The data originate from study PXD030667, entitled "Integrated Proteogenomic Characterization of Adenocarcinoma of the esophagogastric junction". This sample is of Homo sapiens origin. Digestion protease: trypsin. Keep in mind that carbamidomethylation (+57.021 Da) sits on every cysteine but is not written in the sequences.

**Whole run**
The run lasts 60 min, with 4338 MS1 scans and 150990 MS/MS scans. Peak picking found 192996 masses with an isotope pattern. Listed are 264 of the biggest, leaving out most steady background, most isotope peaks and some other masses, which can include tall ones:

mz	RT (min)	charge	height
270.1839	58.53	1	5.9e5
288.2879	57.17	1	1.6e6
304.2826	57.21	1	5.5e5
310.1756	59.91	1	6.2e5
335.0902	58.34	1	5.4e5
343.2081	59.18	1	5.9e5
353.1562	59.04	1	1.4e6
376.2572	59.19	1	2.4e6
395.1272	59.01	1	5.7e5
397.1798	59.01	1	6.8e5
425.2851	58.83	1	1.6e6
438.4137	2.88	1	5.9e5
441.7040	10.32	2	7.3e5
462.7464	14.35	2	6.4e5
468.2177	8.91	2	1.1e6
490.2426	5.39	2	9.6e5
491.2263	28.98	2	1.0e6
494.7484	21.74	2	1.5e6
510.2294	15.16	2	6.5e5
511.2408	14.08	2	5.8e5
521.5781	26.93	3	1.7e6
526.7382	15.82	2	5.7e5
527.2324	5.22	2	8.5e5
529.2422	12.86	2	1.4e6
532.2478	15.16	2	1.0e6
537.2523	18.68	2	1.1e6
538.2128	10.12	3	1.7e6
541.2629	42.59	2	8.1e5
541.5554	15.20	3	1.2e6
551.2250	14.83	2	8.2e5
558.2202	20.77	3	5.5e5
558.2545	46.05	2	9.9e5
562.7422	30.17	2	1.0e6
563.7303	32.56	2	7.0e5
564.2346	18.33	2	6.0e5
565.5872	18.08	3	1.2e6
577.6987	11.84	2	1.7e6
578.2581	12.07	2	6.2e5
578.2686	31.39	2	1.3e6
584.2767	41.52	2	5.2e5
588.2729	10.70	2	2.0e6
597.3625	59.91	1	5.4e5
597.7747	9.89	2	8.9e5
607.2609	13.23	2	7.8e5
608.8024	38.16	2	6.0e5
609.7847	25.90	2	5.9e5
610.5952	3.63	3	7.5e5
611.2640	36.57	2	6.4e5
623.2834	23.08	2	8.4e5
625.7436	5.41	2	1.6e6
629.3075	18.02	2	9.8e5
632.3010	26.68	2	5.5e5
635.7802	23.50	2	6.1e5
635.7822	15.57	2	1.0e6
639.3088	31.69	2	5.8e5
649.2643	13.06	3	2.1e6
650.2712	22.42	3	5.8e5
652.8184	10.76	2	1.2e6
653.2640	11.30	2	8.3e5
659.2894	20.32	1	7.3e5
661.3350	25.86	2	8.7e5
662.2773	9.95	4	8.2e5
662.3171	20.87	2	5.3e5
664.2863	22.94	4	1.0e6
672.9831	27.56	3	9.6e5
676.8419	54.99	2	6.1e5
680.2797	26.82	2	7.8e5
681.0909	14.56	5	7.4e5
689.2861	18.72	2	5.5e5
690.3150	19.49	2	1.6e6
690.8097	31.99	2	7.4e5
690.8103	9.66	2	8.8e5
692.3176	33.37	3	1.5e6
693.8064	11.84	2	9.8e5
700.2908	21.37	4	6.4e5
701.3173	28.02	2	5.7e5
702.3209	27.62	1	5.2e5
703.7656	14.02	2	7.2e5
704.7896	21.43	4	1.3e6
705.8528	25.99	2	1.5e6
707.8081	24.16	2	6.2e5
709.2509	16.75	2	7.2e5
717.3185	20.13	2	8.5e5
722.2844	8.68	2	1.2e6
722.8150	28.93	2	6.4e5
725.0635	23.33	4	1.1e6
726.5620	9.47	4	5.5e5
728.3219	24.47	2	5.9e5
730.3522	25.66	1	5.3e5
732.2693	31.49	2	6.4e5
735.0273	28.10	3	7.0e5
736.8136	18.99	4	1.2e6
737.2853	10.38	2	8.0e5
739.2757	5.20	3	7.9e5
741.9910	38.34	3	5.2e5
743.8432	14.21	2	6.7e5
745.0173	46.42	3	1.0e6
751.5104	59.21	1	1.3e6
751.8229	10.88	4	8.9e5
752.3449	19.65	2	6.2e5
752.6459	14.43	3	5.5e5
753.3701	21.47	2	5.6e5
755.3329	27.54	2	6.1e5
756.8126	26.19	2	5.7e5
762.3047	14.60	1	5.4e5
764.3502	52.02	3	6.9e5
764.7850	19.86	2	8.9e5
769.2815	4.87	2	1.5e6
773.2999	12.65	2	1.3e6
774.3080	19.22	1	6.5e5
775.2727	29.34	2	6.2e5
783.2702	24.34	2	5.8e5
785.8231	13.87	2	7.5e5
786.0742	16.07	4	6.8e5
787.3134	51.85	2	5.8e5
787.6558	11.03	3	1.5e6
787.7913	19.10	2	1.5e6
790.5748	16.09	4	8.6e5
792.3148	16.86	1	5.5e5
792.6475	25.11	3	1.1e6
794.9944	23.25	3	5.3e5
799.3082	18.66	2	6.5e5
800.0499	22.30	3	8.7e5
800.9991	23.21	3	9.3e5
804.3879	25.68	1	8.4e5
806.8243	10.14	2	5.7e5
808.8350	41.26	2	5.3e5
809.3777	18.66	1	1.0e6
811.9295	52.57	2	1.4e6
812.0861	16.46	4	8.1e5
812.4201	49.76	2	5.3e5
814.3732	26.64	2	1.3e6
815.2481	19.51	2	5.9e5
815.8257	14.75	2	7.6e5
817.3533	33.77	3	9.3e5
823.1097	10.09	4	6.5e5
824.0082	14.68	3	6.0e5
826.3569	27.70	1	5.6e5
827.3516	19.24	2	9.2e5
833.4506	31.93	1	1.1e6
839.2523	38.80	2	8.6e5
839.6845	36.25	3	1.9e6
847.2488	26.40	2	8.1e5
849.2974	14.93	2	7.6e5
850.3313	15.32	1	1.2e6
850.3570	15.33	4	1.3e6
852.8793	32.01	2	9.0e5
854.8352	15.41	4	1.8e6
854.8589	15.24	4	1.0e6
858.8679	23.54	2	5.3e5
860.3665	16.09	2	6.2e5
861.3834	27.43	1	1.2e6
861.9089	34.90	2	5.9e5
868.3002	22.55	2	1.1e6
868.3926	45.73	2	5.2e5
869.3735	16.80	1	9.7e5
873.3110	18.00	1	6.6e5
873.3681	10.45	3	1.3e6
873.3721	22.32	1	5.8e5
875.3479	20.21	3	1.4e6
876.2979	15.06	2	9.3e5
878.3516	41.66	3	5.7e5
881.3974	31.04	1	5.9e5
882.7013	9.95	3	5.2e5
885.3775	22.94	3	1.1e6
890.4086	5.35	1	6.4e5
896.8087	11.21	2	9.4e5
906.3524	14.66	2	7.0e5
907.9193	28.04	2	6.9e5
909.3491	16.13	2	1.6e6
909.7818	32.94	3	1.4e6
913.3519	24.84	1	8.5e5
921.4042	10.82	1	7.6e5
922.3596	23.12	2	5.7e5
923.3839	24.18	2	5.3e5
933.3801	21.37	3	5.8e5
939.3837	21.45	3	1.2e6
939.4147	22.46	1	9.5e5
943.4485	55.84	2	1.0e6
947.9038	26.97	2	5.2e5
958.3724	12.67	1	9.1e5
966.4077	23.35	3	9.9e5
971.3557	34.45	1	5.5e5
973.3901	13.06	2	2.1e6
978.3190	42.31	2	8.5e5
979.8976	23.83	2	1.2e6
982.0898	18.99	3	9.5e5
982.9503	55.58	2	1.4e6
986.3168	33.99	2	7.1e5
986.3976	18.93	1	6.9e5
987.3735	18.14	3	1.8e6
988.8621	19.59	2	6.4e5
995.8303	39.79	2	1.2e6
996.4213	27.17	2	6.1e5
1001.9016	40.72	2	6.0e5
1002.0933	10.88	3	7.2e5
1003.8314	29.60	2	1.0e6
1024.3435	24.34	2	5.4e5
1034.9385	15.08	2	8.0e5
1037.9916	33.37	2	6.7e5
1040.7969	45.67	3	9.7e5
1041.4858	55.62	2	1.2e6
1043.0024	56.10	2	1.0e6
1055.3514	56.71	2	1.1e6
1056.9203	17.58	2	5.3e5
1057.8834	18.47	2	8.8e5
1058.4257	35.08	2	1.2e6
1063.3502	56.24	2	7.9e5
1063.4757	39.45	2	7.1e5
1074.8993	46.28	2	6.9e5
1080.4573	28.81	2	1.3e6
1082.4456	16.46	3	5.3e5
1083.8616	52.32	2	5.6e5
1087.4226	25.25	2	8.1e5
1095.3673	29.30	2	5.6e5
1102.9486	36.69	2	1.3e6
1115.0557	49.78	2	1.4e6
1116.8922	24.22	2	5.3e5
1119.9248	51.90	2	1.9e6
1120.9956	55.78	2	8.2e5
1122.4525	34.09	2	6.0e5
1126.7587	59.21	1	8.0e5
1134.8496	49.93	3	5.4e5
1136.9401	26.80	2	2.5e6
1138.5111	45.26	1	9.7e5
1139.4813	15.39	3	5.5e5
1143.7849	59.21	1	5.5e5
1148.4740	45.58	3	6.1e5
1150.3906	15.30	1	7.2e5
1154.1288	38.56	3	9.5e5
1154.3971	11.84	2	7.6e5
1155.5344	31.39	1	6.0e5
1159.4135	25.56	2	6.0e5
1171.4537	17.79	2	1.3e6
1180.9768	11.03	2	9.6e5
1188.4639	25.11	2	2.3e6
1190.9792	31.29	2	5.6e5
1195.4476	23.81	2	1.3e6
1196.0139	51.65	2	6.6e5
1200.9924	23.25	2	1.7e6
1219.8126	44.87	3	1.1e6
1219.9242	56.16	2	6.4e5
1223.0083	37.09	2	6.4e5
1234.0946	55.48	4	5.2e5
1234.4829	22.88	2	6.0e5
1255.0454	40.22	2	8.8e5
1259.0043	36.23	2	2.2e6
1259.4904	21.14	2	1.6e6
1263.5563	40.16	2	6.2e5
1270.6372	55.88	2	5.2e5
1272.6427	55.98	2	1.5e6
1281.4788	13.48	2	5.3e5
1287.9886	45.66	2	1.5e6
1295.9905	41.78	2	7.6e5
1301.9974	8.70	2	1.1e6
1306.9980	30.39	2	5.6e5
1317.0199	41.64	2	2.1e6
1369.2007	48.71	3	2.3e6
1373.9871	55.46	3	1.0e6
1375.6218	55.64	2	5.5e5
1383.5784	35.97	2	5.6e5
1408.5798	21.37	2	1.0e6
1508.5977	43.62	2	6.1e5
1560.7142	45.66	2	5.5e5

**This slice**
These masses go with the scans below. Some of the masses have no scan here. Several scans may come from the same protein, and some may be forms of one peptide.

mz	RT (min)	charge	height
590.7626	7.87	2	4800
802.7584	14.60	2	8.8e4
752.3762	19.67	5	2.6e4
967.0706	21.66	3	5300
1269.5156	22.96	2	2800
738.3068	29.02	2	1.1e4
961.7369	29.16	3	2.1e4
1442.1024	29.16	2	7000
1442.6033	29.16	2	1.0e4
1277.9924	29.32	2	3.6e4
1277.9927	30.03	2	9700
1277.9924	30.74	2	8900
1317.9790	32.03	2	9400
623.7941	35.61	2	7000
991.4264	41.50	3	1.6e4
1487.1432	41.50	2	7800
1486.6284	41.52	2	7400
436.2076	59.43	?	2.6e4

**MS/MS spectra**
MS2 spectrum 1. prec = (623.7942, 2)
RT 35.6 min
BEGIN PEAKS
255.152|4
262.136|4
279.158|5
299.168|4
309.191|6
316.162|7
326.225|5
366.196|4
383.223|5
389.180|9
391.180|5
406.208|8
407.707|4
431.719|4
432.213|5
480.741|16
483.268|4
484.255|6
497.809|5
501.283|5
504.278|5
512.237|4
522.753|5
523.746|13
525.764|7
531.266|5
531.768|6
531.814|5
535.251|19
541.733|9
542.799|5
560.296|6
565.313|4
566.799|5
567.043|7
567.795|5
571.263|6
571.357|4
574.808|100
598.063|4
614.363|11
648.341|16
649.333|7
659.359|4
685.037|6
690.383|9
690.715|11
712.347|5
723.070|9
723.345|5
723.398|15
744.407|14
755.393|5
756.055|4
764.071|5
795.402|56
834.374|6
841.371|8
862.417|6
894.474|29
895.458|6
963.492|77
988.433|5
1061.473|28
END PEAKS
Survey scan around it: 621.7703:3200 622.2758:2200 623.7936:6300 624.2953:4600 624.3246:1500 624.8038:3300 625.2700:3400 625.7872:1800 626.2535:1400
Matches: {"GKS(+79.97)VFLEQMK": "very strong, 99%"}
Protein: eIF5-mimic protein 2 (BZW1, Q7L1Q6)
Fragment assignments:
316.162 y5-NH3 2+
389.180 y3-NH3
406.208 y3
501.283 b5-H3PO4
535.251 y4
541.733 b9-H2O 2+
574.808 p-H3PO4 2+
614.363 b6-H3PO4
648.341 y5
712.347 b6
795.402 y6
841.371 b7
894.474 y7
963.492 y8-H3PO4
1061.473 y8

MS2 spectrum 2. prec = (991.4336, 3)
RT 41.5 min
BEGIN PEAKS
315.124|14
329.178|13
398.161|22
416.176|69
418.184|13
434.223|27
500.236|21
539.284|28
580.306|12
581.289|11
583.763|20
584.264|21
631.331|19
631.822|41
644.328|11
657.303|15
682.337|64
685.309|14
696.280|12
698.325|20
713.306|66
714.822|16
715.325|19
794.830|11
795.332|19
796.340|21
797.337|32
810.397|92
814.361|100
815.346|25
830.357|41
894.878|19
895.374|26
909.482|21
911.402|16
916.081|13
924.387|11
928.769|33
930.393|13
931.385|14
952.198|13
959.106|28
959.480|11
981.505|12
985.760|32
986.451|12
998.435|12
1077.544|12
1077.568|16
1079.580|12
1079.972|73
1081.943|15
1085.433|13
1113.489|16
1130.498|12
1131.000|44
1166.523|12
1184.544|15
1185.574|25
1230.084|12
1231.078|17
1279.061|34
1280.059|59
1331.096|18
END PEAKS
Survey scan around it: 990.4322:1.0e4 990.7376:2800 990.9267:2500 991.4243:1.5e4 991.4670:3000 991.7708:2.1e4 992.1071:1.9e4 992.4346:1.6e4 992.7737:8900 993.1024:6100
Matches: {"NAETPAETPTTAEACS(+79.97)PSPAVQTFSEAK": "moderate, 65%", "NAETPAETPTTAEACSPS(+79.97)PAVQTFSEAK": "very weak, 30%"}
The doubt is over which residue is modified.
Protein: Zinc finger and BTB domain-containing protein 40 (ZBTB40, Q9NUA8)
Fragment assignments for the first candidate:
315.124 b3
329.178 y3-H2O
398.161 b4-H2O
416.176 b4
434.223 y4
500.236 internal-PTTAE
539.284 y10 2+
580.306 internal-PSPAVQ
581.289 y5
584.264 b6
631.331 y12 2+
682.337 y6
685.309 a7
696.280 b7-NH3
713.306 b7
714.822 y13 2+
715.325 y13 2+ 13C
794.830 y14 2+
795.332 y14 2+ 13C
796.340 b8-H2O
797.337 b8-NH3
810.397 y7
814.361 b8
830.357 y15 2+
894.878 y16 2+
895.374 y16 2+ 13C
909.482 y8
911.402 b9
930.393 y17 2+
985.760 p-NH3 3+
1077.568 y10
1079.972 y20 2+
1113.489 b11
1130.498 y21 2+
1166.523 b12-H2O
1184.544 b12
1230.084 y24-H3PO4 2+
1279.061 y24 2+

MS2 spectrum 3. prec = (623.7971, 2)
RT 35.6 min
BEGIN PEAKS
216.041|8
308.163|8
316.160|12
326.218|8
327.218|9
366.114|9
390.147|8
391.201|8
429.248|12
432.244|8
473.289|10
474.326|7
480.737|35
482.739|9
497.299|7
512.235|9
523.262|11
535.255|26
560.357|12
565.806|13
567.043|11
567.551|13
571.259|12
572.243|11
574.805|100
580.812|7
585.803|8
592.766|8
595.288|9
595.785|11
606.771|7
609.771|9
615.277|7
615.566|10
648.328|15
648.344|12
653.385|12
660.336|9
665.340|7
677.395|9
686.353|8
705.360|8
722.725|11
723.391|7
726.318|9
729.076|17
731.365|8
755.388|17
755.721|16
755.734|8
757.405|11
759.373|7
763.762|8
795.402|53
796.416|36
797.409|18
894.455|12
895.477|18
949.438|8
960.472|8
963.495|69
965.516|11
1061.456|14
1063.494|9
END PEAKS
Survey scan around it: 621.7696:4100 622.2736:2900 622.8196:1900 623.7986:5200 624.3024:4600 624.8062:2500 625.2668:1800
Same precursor as scan 1 and at about the same time. Recurring here: scan 1's y4, y5, y6 and y8.
Matches: {"GKS(+79.97)VFLEQMK": "very strong, 99%"}
Protein: eIF5-mimic protein 2 (BZW1, Q7L1Q6)
Fragment assignments:
316.160 y5-NH3 2+
535.255 y4
574.805 p-H3PO4 2+
595.288 y9 2+
595.785 y9 2+ 13C
615.277 p-NH3 2+
648.344 y5
795.402 y6
963.495 y8-H3PO4
1061.456 y8

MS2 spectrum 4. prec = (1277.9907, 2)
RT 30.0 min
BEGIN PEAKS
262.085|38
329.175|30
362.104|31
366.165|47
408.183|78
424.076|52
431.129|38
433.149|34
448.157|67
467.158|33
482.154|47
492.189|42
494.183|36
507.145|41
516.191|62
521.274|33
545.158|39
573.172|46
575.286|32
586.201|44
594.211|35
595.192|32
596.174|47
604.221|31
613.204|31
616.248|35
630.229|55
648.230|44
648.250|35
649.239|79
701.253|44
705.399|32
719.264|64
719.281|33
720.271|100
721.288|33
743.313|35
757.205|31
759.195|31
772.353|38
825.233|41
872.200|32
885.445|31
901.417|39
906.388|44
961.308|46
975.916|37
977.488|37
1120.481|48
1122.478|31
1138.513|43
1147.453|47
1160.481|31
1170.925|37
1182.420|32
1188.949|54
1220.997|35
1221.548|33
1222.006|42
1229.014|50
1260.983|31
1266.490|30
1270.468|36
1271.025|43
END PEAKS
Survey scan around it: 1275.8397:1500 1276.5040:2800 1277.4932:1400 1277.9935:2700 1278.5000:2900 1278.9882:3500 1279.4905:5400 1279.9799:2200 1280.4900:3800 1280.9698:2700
Matches: {"GGSCSQAACSNSAQGSDES(+79.97)LITCK": "weak, 50%", "GGSCSQAACSNSAQGS(+79.97)DESLITCK": "very weak, 5%"}
The doubt is over which residue is modified.
Protein: HLA class I histocompatibility antigen, C alpha chain (HLA-C, P10321), if the peptide is right
Fragment assignments for the first candidate:
431.129 b5-H2O
521.274 y4
630.229 b7-H2O
648.250 b7
719.281 b8
1220.997 y22 2+
1229.014 p-H3PO4 2+

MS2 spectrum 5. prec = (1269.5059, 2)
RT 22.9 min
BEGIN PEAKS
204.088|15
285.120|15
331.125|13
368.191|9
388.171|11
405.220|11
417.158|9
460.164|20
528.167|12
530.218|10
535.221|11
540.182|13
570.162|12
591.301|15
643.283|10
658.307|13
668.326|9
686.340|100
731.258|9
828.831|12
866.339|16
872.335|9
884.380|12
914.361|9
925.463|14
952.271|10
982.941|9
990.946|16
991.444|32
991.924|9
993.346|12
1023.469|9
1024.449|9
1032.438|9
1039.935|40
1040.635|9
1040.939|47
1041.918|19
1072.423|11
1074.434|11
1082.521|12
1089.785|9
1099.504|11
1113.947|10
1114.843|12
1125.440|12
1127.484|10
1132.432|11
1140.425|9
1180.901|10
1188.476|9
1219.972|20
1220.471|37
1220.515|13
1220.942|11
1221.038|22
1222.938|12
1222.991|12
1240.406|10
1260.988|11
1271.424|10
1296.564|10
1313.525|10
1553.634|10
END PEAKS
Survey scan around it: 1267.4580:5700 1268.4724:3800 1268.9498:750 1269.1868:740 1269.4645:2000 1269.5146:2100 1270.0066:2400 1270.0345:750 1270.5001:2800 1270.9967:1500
Matches: {"EDSQPGEQNDQGETGS(+79.97)LPGQQEK": "weak, 55%"}
Protein: Zinc finger and BTB domain-containing protein 40 (ZBTB40, Q9NUA8), if the peptide is right
Fragment assignments:
331.125 internal-DSQ
460.164 b4
668.326 y6-H2O
686.340 y6
925.463 y9-H3PO4
990.946 y19-H3PO4 2+
991.444 y19-H3PO4 2+ 13C
1039.935 y19 2+
1220.515 p-H3PO4 2+
1260.988 p-NH3 2+
1553.634 y14

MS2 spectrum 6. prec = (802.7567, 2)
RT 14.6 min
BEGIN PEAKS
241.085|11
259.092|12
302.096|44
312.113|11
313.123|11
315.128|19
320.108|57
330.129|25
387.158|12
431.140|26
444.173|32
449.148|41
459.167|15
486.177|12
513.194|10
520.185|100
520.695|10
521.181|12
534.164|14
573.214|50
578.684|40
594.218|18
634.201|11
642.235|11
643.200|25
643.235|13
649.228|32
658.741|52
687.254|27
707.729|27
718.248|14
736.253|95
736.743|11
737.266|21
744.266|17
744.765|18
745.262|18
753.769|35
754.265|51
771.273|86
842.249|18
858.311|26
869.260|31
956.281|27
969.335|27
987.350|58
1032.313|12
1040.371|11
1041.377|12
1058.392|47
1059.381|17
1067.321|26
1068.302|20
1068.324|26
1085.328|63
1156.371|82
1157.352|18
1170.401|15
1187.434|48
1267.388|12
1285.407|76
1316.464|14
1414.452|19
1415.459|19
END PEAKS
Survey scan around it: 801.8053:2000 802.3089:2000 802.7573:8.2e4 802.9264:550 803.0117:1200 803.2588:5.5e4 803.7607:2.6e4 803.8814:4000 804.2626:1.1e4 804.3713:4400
Matches: {"NAEEES(+79.97)ESEAEEGD": "very strong, 99%"}
Protein: eIF5-mimic protein 2 (BZW1, Q7L1Q6)
Fragment assignments:
259.092 internal-EE
302.096 y3-H2O
315.128 b3
320.108 y3
330.129 internal-AEE
431.140 y4-H2O
444.173 b4
449.148 y4
459.167 internal-AEEE
520.185 y5
573.214 b5
642.235 b6-H3PO4
649.228 y6
718.248 y7-H2O
736.253 y7
753.769 p-H3PO4 2+
754.265 p-H3PO4 2+ 13C
771.273 b7-H3PO4
858.311 b8-H3PO4
869.260 b7
956.281 b8
987.350 b9-H3PO4
1032.313 y9
1058.392 b10-H3PO4
1067.321 b9-H2O
1068.302 b9-NH3
1068.324 b9-H2O 13C
1085.328 b9
1156.371 b10
1187.434 b11-H3PO4
1267.388 b11-H2O
1285.407 b11
1316.464 b12-H3PO4
1414.452 b12
1415.459 b12 13C

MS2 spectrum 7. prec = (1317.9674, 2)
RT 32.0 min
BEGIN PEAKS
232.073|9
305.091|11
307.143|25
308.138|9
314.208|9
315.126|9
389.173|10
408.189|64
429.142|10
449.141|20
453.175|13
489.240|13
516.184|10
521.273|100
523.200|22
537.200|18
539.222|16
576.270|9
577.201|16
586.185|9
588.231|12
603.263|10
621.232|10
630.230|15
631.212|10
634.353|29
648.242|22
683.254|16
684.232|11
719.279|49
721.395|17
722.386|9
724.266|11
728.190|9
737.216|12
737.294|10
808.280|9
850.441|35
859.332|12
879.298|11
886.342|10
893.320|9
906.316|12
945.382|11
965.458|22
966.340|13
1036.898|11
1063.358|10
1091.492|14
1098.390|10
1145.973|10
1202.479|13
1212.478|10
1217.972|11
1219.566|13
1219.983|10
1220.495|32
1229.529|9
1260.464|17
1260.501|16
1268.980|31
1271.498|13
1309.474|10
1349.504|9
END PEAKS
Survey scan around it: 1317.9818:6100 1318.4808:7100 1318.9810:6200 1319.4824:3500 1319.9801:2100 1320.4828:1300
Matches: {"GGSCSQAACSNS(+79.97)AQGS(+79.97)DESLITCK": "moderate, 65%", "GGSCSQAACS(+79.97)NSAQGS(+79.97)DESLITCK": "very weak, 30%"}
The doubt is over which residue is modified.
Protein: HLA class I histocompatibility antigen, C alpha chain (HLA-C, P10321)
Fragment assignments for the first candidate:
232.073 internal-AC
305.091 internal-GSC
307.143 y2
314.208 internal-SLI
408.189 y3
449.141 b5
521.273 y4
577.201 b6
630.230 b7-H2O
631.212 b7-NH3
634.353 y5
648.242 b7
719.279 b8
721.395 y6
850.441 y7
879.298 b9
945.382 y17-H3PO4 2+
965.458 y8
966.340 b10
1063.358 b11-NH3
1091.492 y10-H3PO4
1219.566 y11-H3PO4
1268.980 p-H3PO4 2+
1309.474 p-NH3 2+

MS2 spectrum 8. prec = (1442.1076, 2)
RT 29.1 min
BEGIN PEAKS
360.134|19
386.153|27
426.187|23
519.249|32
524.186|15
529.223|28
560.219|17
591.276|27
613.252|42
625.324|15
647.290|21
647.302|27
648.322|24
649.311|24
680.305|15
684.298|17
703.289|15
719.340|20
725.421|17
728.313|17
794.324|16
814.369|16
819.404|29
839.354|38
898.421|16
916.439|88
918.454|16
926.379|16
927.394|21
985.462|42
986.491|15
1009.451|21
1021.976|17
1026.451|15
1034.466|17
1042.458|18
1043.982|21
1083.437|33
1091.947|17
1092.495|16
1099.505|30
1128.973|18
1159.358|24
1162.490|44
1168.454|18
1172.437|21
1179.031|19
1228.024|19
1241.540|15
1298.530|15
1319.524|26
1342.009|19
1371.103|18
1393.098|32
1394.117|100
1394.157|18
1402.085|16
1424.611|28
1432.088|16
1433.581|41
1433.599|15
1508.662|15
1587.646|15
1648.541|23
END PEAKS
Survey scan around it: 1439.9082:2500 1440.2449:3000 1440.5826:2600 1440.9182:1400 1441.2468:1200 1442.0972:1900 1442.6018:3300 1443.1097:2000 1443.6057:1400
Matches: {"AETEEAAHSVSQEMSVNS(+79.97)PTAQESQR": "strong, 90%"}
Protein: Zinc finger and BTB domain-containing protein 40 (ZBTB40, Q9NUA8)
Fragment assignments:
360.134 internal-ETE
519.249 y4
560.219 b5
647.302 y5
794.324 b15 2+
839.354 b8
898.421 y8-H2O
916.439 y8
926.379 b9
985.462 y9-H3PO4
1042.458 y19-H3PO4 2+
1083.437 y9
1099.505 y10-H3PO4
1162.490 y21 2+
1393.098 p-H3PO4 2+
1433.599 p-NH3 2+
1587.646 b15

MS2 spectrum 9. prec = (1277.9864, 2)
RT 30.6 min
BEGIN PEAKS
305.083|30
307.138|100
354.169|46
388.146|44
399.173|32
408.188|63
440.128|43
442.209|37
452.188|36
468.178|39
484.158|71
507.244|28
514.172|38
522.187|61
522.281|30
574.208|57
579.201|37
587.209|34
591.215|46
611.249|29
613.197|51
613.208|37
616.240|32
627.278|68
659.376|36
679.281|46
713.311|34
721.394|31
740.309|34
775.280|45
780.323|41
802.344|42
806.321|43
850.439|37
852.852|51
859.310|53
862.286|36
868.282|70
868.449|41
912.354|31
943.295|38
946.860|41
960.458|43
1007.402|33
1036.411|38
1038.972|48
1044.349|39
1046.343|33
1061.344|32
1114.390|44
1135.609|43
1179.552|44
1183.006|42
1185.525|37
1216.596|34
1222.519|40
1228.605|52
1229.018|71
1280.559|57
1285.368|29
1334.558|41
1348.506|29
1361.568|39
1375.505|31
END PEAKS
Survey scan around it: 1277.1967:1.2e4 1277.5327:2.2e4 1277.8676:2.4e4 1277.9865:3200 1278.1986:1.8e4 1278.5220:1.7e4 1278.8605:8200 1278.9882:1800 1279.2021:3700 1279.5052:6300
Matches: {"GGSCSQAACSNSAQGS(+79.97)DESLITCK": "very weak, 25%", "GGSCSQAACSNS(+79.97)AQGSDESLITCK": "very weak, 20%", "GGSCSQAACS(+79.97)NSAQGSDESLITCK": "very weak, 5%", "GGSCS(+79.97)QAACSNSAQGSDESLITCK": "very weak, 5%"}
The doubt is over which residue is modified.
Protein: HLA class I histocompatibility antigen, C alpha chain (HLA-C, P10321), if the peptide is right
Fragment assignments for the first candidate:
307.138 y2
408.188 y3
721.394 y6
850.439 y7
862.286 b9-NH3
1229.018 p-H3PO4 2+
1348.506 b14-H2O

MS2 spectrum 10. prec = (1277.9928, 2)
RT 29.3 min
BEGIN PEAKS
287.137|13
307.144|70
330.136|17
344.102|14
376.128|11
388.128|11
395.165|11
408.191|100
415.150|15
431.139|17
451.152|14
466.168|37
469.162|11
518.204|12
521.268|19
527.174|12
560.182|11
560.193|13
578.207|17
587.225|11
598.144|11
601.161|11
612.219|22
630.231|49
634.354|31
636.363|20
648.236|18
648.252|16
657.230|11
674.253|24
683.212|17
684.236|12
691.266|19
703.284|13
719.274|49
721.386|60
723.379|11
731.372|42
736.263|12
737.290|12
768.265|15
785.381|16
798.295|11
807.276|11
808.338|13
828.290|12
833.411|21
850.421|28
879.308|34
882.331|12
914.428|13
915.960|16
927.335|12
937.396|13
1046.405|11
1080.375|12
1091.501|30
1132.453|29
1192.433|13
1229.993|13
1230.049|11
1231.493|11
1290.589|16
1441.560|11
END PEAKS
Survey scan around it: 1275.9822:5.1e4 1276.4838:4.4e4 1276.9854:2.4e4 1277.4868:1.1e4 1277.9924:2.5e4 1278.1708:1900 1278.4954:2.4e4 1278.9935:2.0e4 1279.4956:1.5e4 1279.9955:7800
Matches: {"GGSCSQAACSNSAQGS(+79.97)DESLITCK": "very strong, 98%"}
Protein: HLA class I histocompatibility antigen, C alpha chain (HLA-C, P10321)
Fragment assignments:
307.144 y2
344.102 b4-H2O
376.128 internal-CSQ
408.191 y3
431.139 b5-H2O
521.268 y4
560.182 b6-NH3
630.231 b7-H2O
634.354 y5
648.236 b7
719.274 b8
721.386 y6
833.411 y7-NH3
850.421 y7
879.308 b9
1080.375 b11
1091.501 y10-H3PO4
1132.453 y9
1290.589 y12-H3PO4

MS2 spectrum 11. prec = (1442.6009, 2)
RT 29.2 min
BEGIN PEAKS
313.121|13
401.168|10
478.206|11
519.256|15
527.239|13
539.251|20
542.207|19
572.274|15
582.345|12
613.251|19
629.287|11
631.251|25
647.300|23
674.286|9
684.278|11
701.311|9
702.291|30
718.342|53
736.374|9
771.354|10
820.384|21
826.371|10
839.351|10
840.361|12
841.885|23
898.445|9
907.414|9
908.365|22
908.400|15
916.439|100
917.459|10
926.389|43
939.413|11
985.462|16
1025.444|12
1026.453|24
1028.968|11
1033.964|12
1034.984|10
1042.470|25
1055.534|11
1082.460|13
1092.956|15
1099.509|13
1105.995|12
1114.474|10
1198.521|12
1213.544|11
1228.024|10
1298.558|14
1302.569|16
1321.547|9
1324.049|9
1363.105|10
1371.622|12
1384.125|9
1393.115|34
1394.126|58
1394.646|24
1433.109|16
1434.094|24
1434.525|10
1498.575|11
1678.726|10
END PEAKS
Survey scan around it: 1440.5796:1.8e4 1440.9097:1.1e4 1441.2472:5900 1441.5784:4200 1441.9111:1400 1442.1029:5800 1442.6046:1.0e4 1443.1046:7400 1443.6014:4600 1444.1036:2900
Matches: {"AETEEAAHSVSQEMSVNS(+79.97)PTAQESQR via the M+1 peak": "strong, 90%"}
Protein: Zinc finger and BTB domain-containing protein 40 (ZBTB40, Q9NUA8)
Fragment assignments:
519.256 y4
527.239 internal-PTAQE
542.207 b5-H2O
613.251 b6-H2O
629.287 y5-H2O
631.251 b6
647.300 y5
684.278 b7-H2O
701.311 y6-NH3
702.291 b7
718.342 y6
839.351 b8
840.361 b8 13C
898.445 y8-H2O
908.365 b9-H2O
916.439 y8
926.389 b9
985.462 y9-H3PO4
1025.444 b10
1026.453 b10 13C
1042.470 y19-H3PO4 2+
1082.460 y19-H2O 2+
1099.509 y10-H3PO4
1198.521 b23-H3PO4 2+
1393.115 p-H3PO4 2+
1433.109 p-H2O 2+

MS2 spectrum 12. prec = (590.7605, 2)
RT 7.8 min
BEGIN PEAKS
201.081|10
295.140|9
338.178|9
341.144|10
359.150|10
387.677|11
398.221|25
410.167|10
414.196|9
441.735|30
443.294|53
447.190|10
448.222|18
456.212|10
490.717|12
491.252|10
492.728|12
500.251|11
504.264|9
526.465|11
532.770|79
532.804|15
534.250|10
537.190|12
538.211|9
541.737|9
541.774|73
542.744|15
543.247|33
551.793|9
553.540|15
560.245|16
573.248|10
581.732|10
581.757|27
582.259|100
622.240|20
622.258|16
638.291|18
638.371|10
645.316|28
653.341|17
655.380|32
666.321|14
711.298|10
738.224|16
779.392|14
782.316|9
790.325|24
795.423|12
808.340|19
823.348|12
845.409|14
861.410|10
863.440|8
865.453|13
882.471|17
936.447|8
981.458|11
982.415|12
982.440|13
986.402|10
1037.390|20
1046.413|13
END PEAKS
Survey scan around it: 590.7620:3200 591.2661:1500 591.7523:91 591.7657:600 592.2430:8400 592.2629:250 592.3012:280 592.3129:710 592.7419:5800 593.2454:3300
Matches: {"EASAS(+79.97)PDPAKK": "strong, 95%"}
Protein: Zinc finger and BTB domain-containing protein 40 (ZBTB40, Q9NUA8)
Fragment assignments:
201.081 b2
341.144 b4-H2O
359.150 b4
398.221 y8-H3PO4 2+
441.735 y9-H3PO4 2+
443.294 y4
490.717 y9 2+
541.774 p-H3PO4 2+
581.757 p-H2O 2+
582.259 p-NH3 2+
655.380 y6
738.224 b7
795.423 y8-H3PO4
808.340 b9-H3PO4
882.471 y9-H3PO4
936.447 b10-H3PO4

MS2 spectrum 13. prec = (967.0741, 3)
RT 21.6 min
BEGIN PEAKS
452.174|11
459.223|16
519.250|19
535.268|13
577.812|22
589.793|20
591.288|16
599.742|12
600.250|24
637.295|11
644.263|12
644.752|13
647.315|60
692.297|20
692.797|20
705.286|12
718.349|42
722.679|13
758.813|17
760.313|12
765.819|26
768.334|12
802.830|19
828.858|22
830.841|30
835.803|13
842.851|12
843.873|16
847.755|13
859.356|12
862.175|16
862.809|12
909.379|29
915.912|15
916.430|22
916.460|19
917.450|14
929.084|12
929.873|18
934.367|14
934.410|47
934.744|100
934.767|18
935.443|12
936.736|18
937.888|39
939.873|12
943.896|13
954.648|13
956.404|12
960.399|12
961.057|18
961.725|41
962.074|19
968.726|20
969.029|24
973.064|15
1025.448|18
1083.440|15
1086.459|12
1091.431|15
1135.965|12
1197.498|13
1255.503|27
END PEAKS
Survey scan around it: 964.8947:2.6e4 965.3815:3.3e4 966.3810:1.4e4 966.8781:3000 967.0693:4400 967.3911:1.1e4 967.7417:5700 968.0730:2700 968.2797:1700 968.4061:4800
Against scan 8, the neutral mass is about 16.00 Da heavier. Shared peaks include scan 8's y4, y5, y8 and y9.
Matches: {"AETEEAAHSVSQEM(+15.99)SVNS(+79.97)PTAQESQR": "strong, 90%"}
Protein: Zinc finger and BTB domain-containing protein 40 (ZBTB40, Q9NUA8)
Fragment assignments:
519.250 y4
647.315 y5
692.297 y12 2+
692.797 y12 2+ 13C
718.349 y6
758.813 b14 2+
765.819 y13 2+
842.851 b16-H2O 2+
916.460 y8
934.410 p-H3PO4 3+
934.744 p-H3PO4 3+ 13C
937.888 y16 2+
961.057 p-H2O 3+
1025.448 b10
1083.440 y9
1091.431 b20 2+
1197.498 y10
1255.503 b23 2+

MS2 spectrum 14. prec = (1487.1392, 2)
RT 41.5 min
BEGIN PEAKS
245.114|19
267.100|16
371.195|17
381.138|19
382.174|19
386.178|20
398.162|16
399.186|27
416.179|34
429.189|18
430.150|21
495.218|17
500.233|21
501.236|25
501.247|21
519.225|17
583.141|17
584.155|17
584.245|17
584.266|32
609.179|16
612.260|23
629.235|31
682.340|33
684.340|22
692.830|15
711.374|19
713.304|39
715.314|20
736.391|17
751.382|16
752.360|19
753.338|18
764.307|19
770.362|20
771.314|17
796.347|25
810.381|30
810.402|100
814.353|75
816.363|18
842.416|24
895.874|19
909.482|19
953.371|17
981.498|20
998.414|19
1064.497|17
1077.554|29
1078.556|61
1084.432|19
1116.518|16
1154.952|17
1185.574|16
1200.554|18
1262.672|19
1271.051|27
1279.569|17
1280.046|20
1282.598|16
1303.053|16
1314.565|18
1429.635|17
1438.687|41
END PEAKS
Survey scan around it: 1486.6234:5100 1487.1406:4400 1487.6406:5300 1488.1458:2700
Matches: {"NAETPAETPTTAEACSPS(+79.97)PAVQTFSEAK via the M+1 peak": "moderate, 65%", "NAETPAETPTTAEACS(+79.97)PSPAVQTFSEAK via the M+1 peak": "very weak, 25%"}
The doubt is over which residue is modified.
Protein: Zinc finger and BTB domain-containing protein 40 (ZBTB40, Q9NUA8)
Fragment assignments for the first candidate:
371.195 internal-PTTA
398.162 b4-H2O
399.186 internal-AETP
416.179 b4
495.218 b5-H2O
500.233 internal-PTTAE
501.236 internal-PTTAE 13C
584.266 b6
682.340 y6
713.304 b7
796.347 b8-H2O
810.402 y7
814.353 b8
909.482 y8
1077.554 y10
1078.556 y10 13C
1429.635 y27 2+

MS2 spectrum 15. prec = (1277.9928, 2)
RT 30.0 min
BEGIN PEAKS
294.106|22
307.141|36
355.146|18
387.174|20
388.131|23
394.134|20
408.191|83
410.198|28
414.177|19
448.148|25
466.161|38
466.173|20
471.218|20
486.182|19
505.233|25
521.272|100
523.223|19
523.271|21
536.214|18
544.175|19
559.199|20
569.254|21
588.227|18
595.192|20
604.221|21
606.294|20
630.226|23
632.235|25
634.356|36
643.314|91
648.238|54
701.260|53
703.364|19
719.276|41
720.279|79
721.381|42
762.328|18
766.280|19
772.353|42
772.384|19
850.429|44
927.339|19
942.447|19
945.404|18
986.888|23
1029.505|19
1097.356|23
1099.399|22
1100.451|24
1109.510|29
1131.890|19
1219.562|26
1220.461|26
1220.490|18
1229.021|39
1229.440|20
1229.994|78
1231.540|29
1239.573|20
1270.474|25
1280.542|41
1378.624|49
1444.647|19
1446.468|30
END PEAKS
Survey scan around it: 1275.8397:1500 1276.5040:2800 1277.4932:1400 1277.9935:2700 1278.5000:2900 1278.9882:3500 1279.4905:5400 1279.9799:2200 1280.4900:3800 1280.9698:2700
Same precursor as scan 10. A modification may sit on another residue here, which would move the fragments between the two sites. The peaks in common include that scan's b7, b8, y2, y3, y4, y5, y6 and y7.
Matches: {"GGSCSQAACSNS(+79.97)AQGSDESLITCK": "weak, 60%", "GGSCSQAACS(+79.97)NSAQGSDESLITCK": "very weak, 25%"}
The doubt is over which residue is modified.
Protein: HLA class I histocompatibility antigen, C alpha chain (HLA-C, P10321)
Fragment assignments for the first candidate:
307.141 y2
408.191 y3
521.272 y4
630.226 b7-H2O
634.356 y5
648.238 b7
701.260 b8-H2O
719.276 b8
721.381 y6
850.429 y7
1109.510 y10
1219.562 y11-H2O
1446.468 b14

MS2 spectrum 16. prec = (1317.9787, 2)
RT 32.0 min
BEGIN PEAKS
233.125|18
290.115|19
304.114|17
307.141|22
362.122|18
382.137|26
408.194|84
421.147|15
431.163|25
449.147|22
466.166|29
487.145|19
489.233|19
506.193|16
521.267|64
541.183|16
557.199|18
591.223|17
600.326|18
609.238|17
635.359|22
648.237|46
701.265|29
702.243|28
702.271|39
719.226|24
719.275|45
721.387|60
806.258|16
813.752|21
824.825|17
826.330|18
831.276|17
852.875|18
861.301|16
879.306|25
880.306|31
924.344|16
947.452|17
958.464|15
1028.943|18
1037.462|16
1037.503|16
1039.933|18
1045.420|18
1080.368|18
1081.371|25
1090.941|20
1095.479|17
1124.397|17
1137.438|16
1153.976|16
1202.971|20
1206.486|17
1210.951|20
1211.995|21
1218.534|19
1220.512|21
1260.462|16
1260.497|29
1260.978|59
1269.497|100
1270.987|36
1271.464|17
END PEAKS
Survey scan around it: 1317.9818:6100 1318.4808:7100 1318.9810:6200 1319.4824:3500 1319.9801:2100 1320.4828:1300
Relative to scan 10, the neutral mass is about 79.97 Da heavier. The peaks in common include scan 10's b7, b8, b9, b11, y2, y3, y4 and y6.
Matches: {"GGSCSQAACSNS(+79.97)AQGS(+79.97)DESLITCK": "weak, 50%", "GGSCSQAACS(+79.97)NSAQGS(+79.97)DESLITCK": "very weak, 15%", "GGSCSQAACSNSAQGS(+79.97)DES(+79.97)LITCK": "very weak, 10%", "GGSCSQAACSNS(+79.97)AQGSDES(+79.97)LITCK": "very weak, 5%"}
The doubt is over which residue is modified.
Protein: HLA class I histocompatibility antigen, C alpha chain (HLA-C, P10321)
Fragment assignments for the first candidate:
290.115 y2-NH3
307.141 y2
408.194 y3
421.147 a5
449.147 b5
521.267 y4
648.237 b7
701.265 b8-H2O
702.243 b8-NH3
719.275 b8
721.387 y6
861.301 b9-H2O
879.306 b9
947.452 y8-H2O
1080.368 b11
1137.438 y20 2+
1260.978 y22 2+

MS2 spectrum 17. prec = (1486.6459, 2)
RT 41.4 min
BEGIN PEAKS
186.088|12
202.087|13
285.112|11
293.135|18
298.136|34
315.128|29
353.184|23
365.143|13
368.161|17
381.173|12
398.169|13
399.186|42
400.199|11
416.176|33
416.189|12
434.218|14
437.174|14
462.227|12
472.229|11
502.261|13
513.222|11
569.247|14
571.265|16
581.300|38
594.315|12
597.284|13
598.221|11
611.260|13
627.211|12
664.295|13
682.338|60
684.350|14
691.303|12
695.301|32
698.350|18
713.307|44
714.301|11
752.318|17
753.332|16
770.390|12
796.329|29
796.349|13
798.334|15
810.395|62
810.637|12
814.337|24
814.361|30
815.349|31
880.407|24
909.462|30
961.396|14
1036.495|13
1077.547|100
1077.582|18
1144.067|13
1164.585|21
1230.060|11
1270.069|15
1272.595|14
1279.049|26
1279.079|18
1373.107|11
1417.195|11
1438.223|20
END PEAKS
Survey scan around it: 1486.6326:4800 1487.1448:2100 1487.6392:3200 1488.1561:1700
Matches: {"NAETPAETPTTAEACS(+79.97)PSPAVQTFSEAK": "moderate, 70%", "NAETPAETPTTAEACSPS(+79.97)PAVQTFSEAK": "very weak, 15%"}
The doubt is over which residue is modified.
Protein: Zinc finger and BTB domain-containing protein 40 (ZBTB40, Q9NUA8)
Fragment assignments for the first candidate:
186.088 b2
298.136 internal-PAE
315.128 b3
398.169 b4-H2O
399.186 internal-AETP
416.176 b4
434.218 y4
513.222 b5
571.265 internal-PTTAEA
581.300 y5
597.284 internal-PAETPT
682.338 y6
695.301 b7-H2O
713.307 b7
796.349 b8-H2O
810.395 y7
814.361 b8
909.462 y8
1077.547 y10
1164.585 y11
1230.060 y24-H3PO4 2+
1270.069 y24-H2O 2+
1279.049 y24 2+

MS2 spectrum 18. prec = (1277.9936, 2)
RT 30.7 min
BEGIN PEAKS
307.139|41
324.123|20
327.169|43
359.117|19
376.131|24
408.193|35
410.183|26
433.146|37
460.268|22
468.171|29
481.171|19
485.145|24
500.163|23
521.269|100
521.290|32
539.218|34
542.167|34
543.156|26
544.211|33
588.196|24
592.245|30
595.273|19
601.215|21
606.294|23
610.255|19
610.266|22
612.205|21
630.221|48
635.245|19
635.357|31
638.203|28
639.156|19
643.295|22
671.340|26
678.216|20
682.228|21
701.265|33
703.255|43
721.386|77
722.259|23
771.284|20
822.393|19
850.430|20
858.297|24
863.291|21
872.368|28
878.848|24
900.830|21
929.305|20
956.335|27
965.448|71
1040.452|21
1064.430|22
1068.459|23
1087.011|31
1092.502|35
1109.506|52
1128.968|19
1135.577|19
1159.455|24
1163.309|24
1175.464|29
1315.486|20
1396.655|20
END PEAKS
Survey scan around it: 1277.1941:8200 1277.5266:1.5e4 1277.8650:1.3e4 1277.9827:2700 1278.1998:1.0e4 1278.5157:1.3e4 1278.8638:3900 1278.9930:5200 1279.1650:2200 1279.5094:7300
Matches: {"GGS(+79.97)CSQAACSNSAQGSDESLITCK": "very weak, 35%", "GGSCS(+79.97)QAACSNSAQGSDESLITCK": "very weak, 25%", "GGSCSQAACSNS(+79.97)AQGSDESLITCK": "very weak, 20%", "GGSCSQAACS(+79.97)NSAQGSDESLITCK": "very weak, 5%"}
The doubt is over which residue is modified.
Protein: HLA class I histocompatibility antigen, C alpha chain (HLA-C, P10321)
Fragment assignments for the first candidate:
307.139 y2
408.193 y3
433.146 internal-ACSN
521.269 y4
630.221 b7-H3PO4
639.156 b6-H2O
701.265 b8-H3PO4
721.386 y6
850.430 y7
965.448 y8
1092.502 y10-NH3
1109.506 y10
1128.968 y21-NH3 2+

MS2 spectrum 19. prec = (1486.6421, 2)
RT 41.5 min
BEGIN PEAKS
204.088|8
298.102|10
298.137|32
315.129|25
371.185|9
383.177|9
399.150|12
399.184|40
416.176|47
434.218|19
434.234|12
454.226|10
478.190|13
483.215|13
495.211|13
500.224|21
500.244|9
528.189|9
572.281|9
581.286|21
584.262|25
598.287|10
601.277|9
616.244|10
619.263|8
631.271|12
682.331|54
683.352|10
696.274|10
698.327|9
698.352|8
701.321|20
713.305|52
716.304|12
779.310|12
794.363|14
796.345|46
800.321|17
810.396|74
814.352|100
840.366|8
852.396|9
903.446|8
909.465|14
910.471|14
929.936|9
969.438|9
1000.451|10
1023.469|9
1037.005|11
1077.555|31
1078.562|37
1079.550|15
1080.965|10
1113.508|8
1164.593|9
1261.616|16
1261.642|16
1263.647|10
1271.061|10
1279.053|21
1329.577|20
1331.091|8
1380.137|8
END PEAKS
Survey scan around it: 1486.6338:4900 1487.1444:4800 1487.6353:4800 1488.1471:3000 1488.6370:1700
Matches: {"NAETPAETPTTAEACS(+79.97)PSPAVQTFSEAK": "strong, 95%"}
Protein: Zinc finger and BTB domain-containing protein 40 (ZBTB40, Q9NUA8)
Fragment assignments:
298.102 b3-NH3
298.137 internal-PAE
315.129 b3
399.150 b4-NH3
399.184 internal-AETP
416.176 b4
434.218 y4
495.211 b5-H2O
581.286 y5
584.262 b6
682.331 y6
696.274 b7-NH3
713.305 b7
796.345 b8-H2O
810.396 y7
814.352 b8
909.465 y8
910.471 y8 13C
1077.555 y10
1078.562 y10 13C
1113.508 b11
1164.593 y11
1261.642 y12
1279.053 y24 2+
1329.577 y25 2+

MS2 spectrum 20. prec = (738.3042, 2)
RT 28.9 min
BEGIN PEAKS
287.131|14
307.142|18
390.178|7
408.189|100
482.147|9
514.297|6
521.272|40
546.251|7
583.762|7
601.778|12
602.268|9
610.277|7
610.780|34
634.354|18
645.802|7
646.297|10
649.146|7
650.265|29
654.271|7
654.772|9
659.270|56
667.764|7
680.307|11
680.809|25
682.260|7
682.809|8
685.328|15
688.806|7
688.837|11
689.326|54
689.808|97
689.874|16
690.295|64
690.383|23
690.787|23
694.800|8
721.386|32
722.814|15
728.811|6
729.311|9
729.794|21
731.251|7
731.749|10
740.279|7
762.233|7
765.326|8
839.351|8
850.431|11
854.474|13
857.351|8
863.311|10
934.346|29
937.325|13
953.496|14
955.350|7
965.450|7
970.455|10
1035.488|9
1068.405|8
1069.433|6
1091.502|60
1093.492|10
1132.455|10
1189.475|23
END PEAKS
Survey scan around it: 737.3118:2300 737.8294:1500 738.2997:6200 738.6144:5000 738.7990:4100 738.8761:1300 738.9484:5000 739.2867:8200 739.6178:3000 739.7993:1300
Compared with scan 10, the neutral mass is about 1079.38 Da lighter. Shared peaks include scan 10's y2, y3, y4, y5, y6, y7 and y9.
Matches: {"SAQGS(+79.97)DESLITCK": "very strong, 99%"}
Protein: HLA class I histocompatibility antigen, C alpha chain (HLA-C, P10321)
Fragment assignments:
287.131 b3
307.142 y2
390.178 y3-H2O
408.189 y3
521.272 y4
546.251 y10-H3PO4 2+
610.277 y11-H3PO4 2+
634.354 y5
645.802 y12-H3PO4 2+
650.265 y11-H2O 2+
659.270 y11 2+
721.386 y6
729.794 p-NH3 2+
850.431 y7
857.351 b9-H3PO4
937.325 b9-H2O
965.450 y8
1091.502 y10-H3PO4
1132.455 y9
1189.475 y10

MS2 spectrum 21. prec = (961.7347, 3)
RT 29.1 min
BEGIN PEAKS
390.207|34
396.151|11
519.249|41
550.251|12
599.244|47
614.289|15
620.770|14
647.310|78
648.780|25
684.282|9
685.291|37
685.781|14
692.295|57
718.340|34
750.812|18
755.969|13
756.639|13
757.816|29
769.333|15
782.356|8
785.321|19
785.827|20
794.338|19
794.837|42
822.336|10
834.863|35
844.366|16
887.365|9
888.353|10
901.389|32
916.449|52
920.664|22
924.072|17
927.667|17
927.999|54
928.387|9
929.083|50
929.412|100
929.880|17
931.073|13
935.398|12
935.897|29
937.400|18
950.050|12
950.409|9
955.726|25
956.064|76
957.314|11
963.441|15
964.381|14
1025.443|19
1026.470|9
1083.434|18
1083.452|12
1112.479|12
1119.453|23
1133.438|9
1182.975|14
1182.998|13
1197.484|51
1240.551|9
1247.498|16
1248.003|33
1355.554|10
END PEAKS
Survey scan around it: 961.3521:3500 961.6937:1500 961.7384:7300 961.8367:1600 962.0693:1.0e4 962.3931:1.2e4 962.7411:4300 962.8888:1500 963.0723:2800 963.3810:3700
Same neutral mass as scan 8, at another charge and at about the same time. The peaks in common include scan 8's b15 2+, y4, y5, y8 and y9.
Matches: {"AETEEAAHSVSQEMSVNS(+79.97)PTAQESQR": "very strong, 99%"}
Protein: Zinc finger and BTB domain-containing protein 40 (ZBTB40, Q9NUA8)
Fragment assignments:
390.207 y3
519.249 y4
550.251 y10-H3PO4 2+
599.244 y10 2+
620.770 b12 2+
647.310 y5
648.780 y11 2+
684.282 b7-H2O
685.291 b13 2+
692.295 y12 2+
718.340 y6
750.812 b14 2+
757.816 y13 2+
785.321 b15-H2O 2+
785.827 b15-H2O 2+ 13C
794.338 b15 2+
822.336 y14 2+
834.863 b16-H2O 2+
916.449 y8
929.083 p-H3PO4 3+
929.412 p-H3PO4 3+ 13C
929.880 y16 2+
935.398 b18-H3PO4 2+
955.726 p-H2O 3+
956.064 p-NH3 3+
1025.443 b10
1083.434 b20 2+
1083.452 y9
1112.479 b11
1182.975 b22 2+
1197.484 y10
1240.551 b12
1247.498 b23 2+
1248.003 b23 2+ 13C

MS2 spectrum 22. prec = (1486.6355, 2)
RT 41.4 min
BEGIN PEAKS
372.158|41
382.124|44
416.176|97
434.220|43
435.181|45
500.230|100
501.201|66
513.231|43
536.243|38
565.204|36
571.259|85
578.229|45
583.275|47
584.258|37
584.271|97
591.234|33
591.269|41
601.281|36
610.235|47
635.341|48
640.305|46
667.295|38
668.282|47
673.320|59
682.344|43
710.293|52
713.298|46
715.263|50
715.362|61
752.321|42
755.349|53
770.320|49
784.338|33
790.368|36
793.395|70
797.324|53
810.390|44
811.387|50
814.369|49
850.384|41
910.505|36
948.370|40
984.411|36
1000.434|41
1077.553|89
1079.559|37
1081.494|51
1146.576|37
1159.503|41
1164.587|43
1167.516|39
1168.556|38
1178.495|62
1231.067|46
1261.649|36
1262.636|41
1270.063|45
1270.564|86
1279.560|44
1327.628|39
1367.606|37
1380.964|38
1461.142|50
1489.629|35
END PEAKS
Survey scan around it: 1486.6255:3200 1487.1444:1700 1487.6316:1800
Same precursor as scan 19 and at about the same time. Shared peaks include scan 19's b7, b8, y4, y6, y7, y10, y11 and y12.
Matches: {"NAETPAETPTTAEACS(+79.97)PSPAVQTFSEAK": "moderate, 80%"}
Protein: Zinc finger and BTB domain-containing protein 40 (ZBTB40, Q9NUA8), if the peptide is right
Fragment assignments:
416.176 b4
434.220 y4
513.231 b5
584.271 b6
682.344 y6
713.298 b7
797.324 b8-NH3
810.390 y7
814.369 b8
1077.553 y10
1081.494 y21-H3PO4 2+
1146.576 y11-H2O
1164.587 y11
1167.516 b12-NH3
1261.649 y12
1270.063 y24-H2O 2+
1270.564 y24-NH3 2+
1367.606 b14-NH3

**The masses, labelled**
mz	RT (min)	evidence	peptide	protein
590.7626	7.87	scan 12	EASAS(+79.97)PDPAKK	ZBTB40
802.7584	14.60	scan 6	NAEEES(+79.97)ESEAEEGD	BZW1
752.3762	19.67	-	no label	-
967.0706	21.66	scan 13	AETEEAAHSVSQEM(+15.99)SVNS(+79.97)PTAQESQR	ZBTB40
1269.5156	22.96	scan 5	EDSQPGEQNDQGETGS(+79.97)LPGQQEK (uncertain)	ZBTB40, if the peptide is right
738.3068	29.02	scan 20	SAQGS(+79.97)DESLITCK	HLA-C
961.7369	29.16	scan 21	AETEEAAHSVSQEMSVNS(+79.97)PTAQESQR	ZBTB40
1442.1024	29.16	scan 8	AETEEAAHSVSQEMSVNS(+79.97)PTAQESQR	ZBTB40
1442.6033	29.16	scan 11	AETEEAAHSVSQEMSVNS(+79.97)PTAQESQR via the M+1 peak	ZBTB40
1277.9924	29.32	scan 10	GGSCSQAACSNSAQGS(+79.97)DESLITCK	HLA-C
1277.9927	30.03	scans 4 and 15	GGSCSQAACSNS(+79.97)AQGSDESLITCK (site uncertain)	HLA-C
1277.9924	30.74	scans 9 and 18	GGS(+79.97)CSQAACSNSAQGSDESLITCK (site uncertain)	HLA-C
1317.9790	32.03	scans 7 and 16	GGSCSQAACSNS(+79.97)AQGS(+79.97)DESLITCK (site uncertain)	HLA-C
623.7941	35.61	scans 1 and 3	GKS(+79.97)VFLEQMK	BZW1
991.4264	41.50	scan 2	NAETPAETPTTAEACS(+79.97)PSPAVQTFSEAK (site uncertain)	ZBTB40
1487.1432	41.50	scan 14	NAETPAETPTTAEACSPS(+79.97)PAVQTFSEAK via the M+1 peak (site uncertain)	ZBTB40
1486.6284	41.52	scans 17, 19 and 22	NAETPAETPTTAEACS(+79.97)PSPAVQTFSEAK	ZBTB40
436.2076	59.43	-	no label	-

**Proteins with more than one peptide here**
- Scans 1, 3 and 6: 2 peptides of eIF5-mimic protein 2 (BZW1, Q7L1Q6). These scans cover residues 389-398 and 406-419 of its 419 residues.
- Scans 2, 8, 11, 12, 13, 14, 17, 19 and 21: 3 peptides of Zinc finger and BTB domain-containing protein 40 (ZBTB40, Q9NUA8). These scans cover residues 173-226 and 724-734 of its 1239 residues. Scans 5 and 22 may belong here too.
- Scans 7, 10, 15, 16, 18 and 20: 2 peptides of HLA class I histocompatibility antigen, C alpha chain (HLA-C, P10321). These scans cover residues 342-365 of its 366 residues. Scans 4 and 9 may belong here too.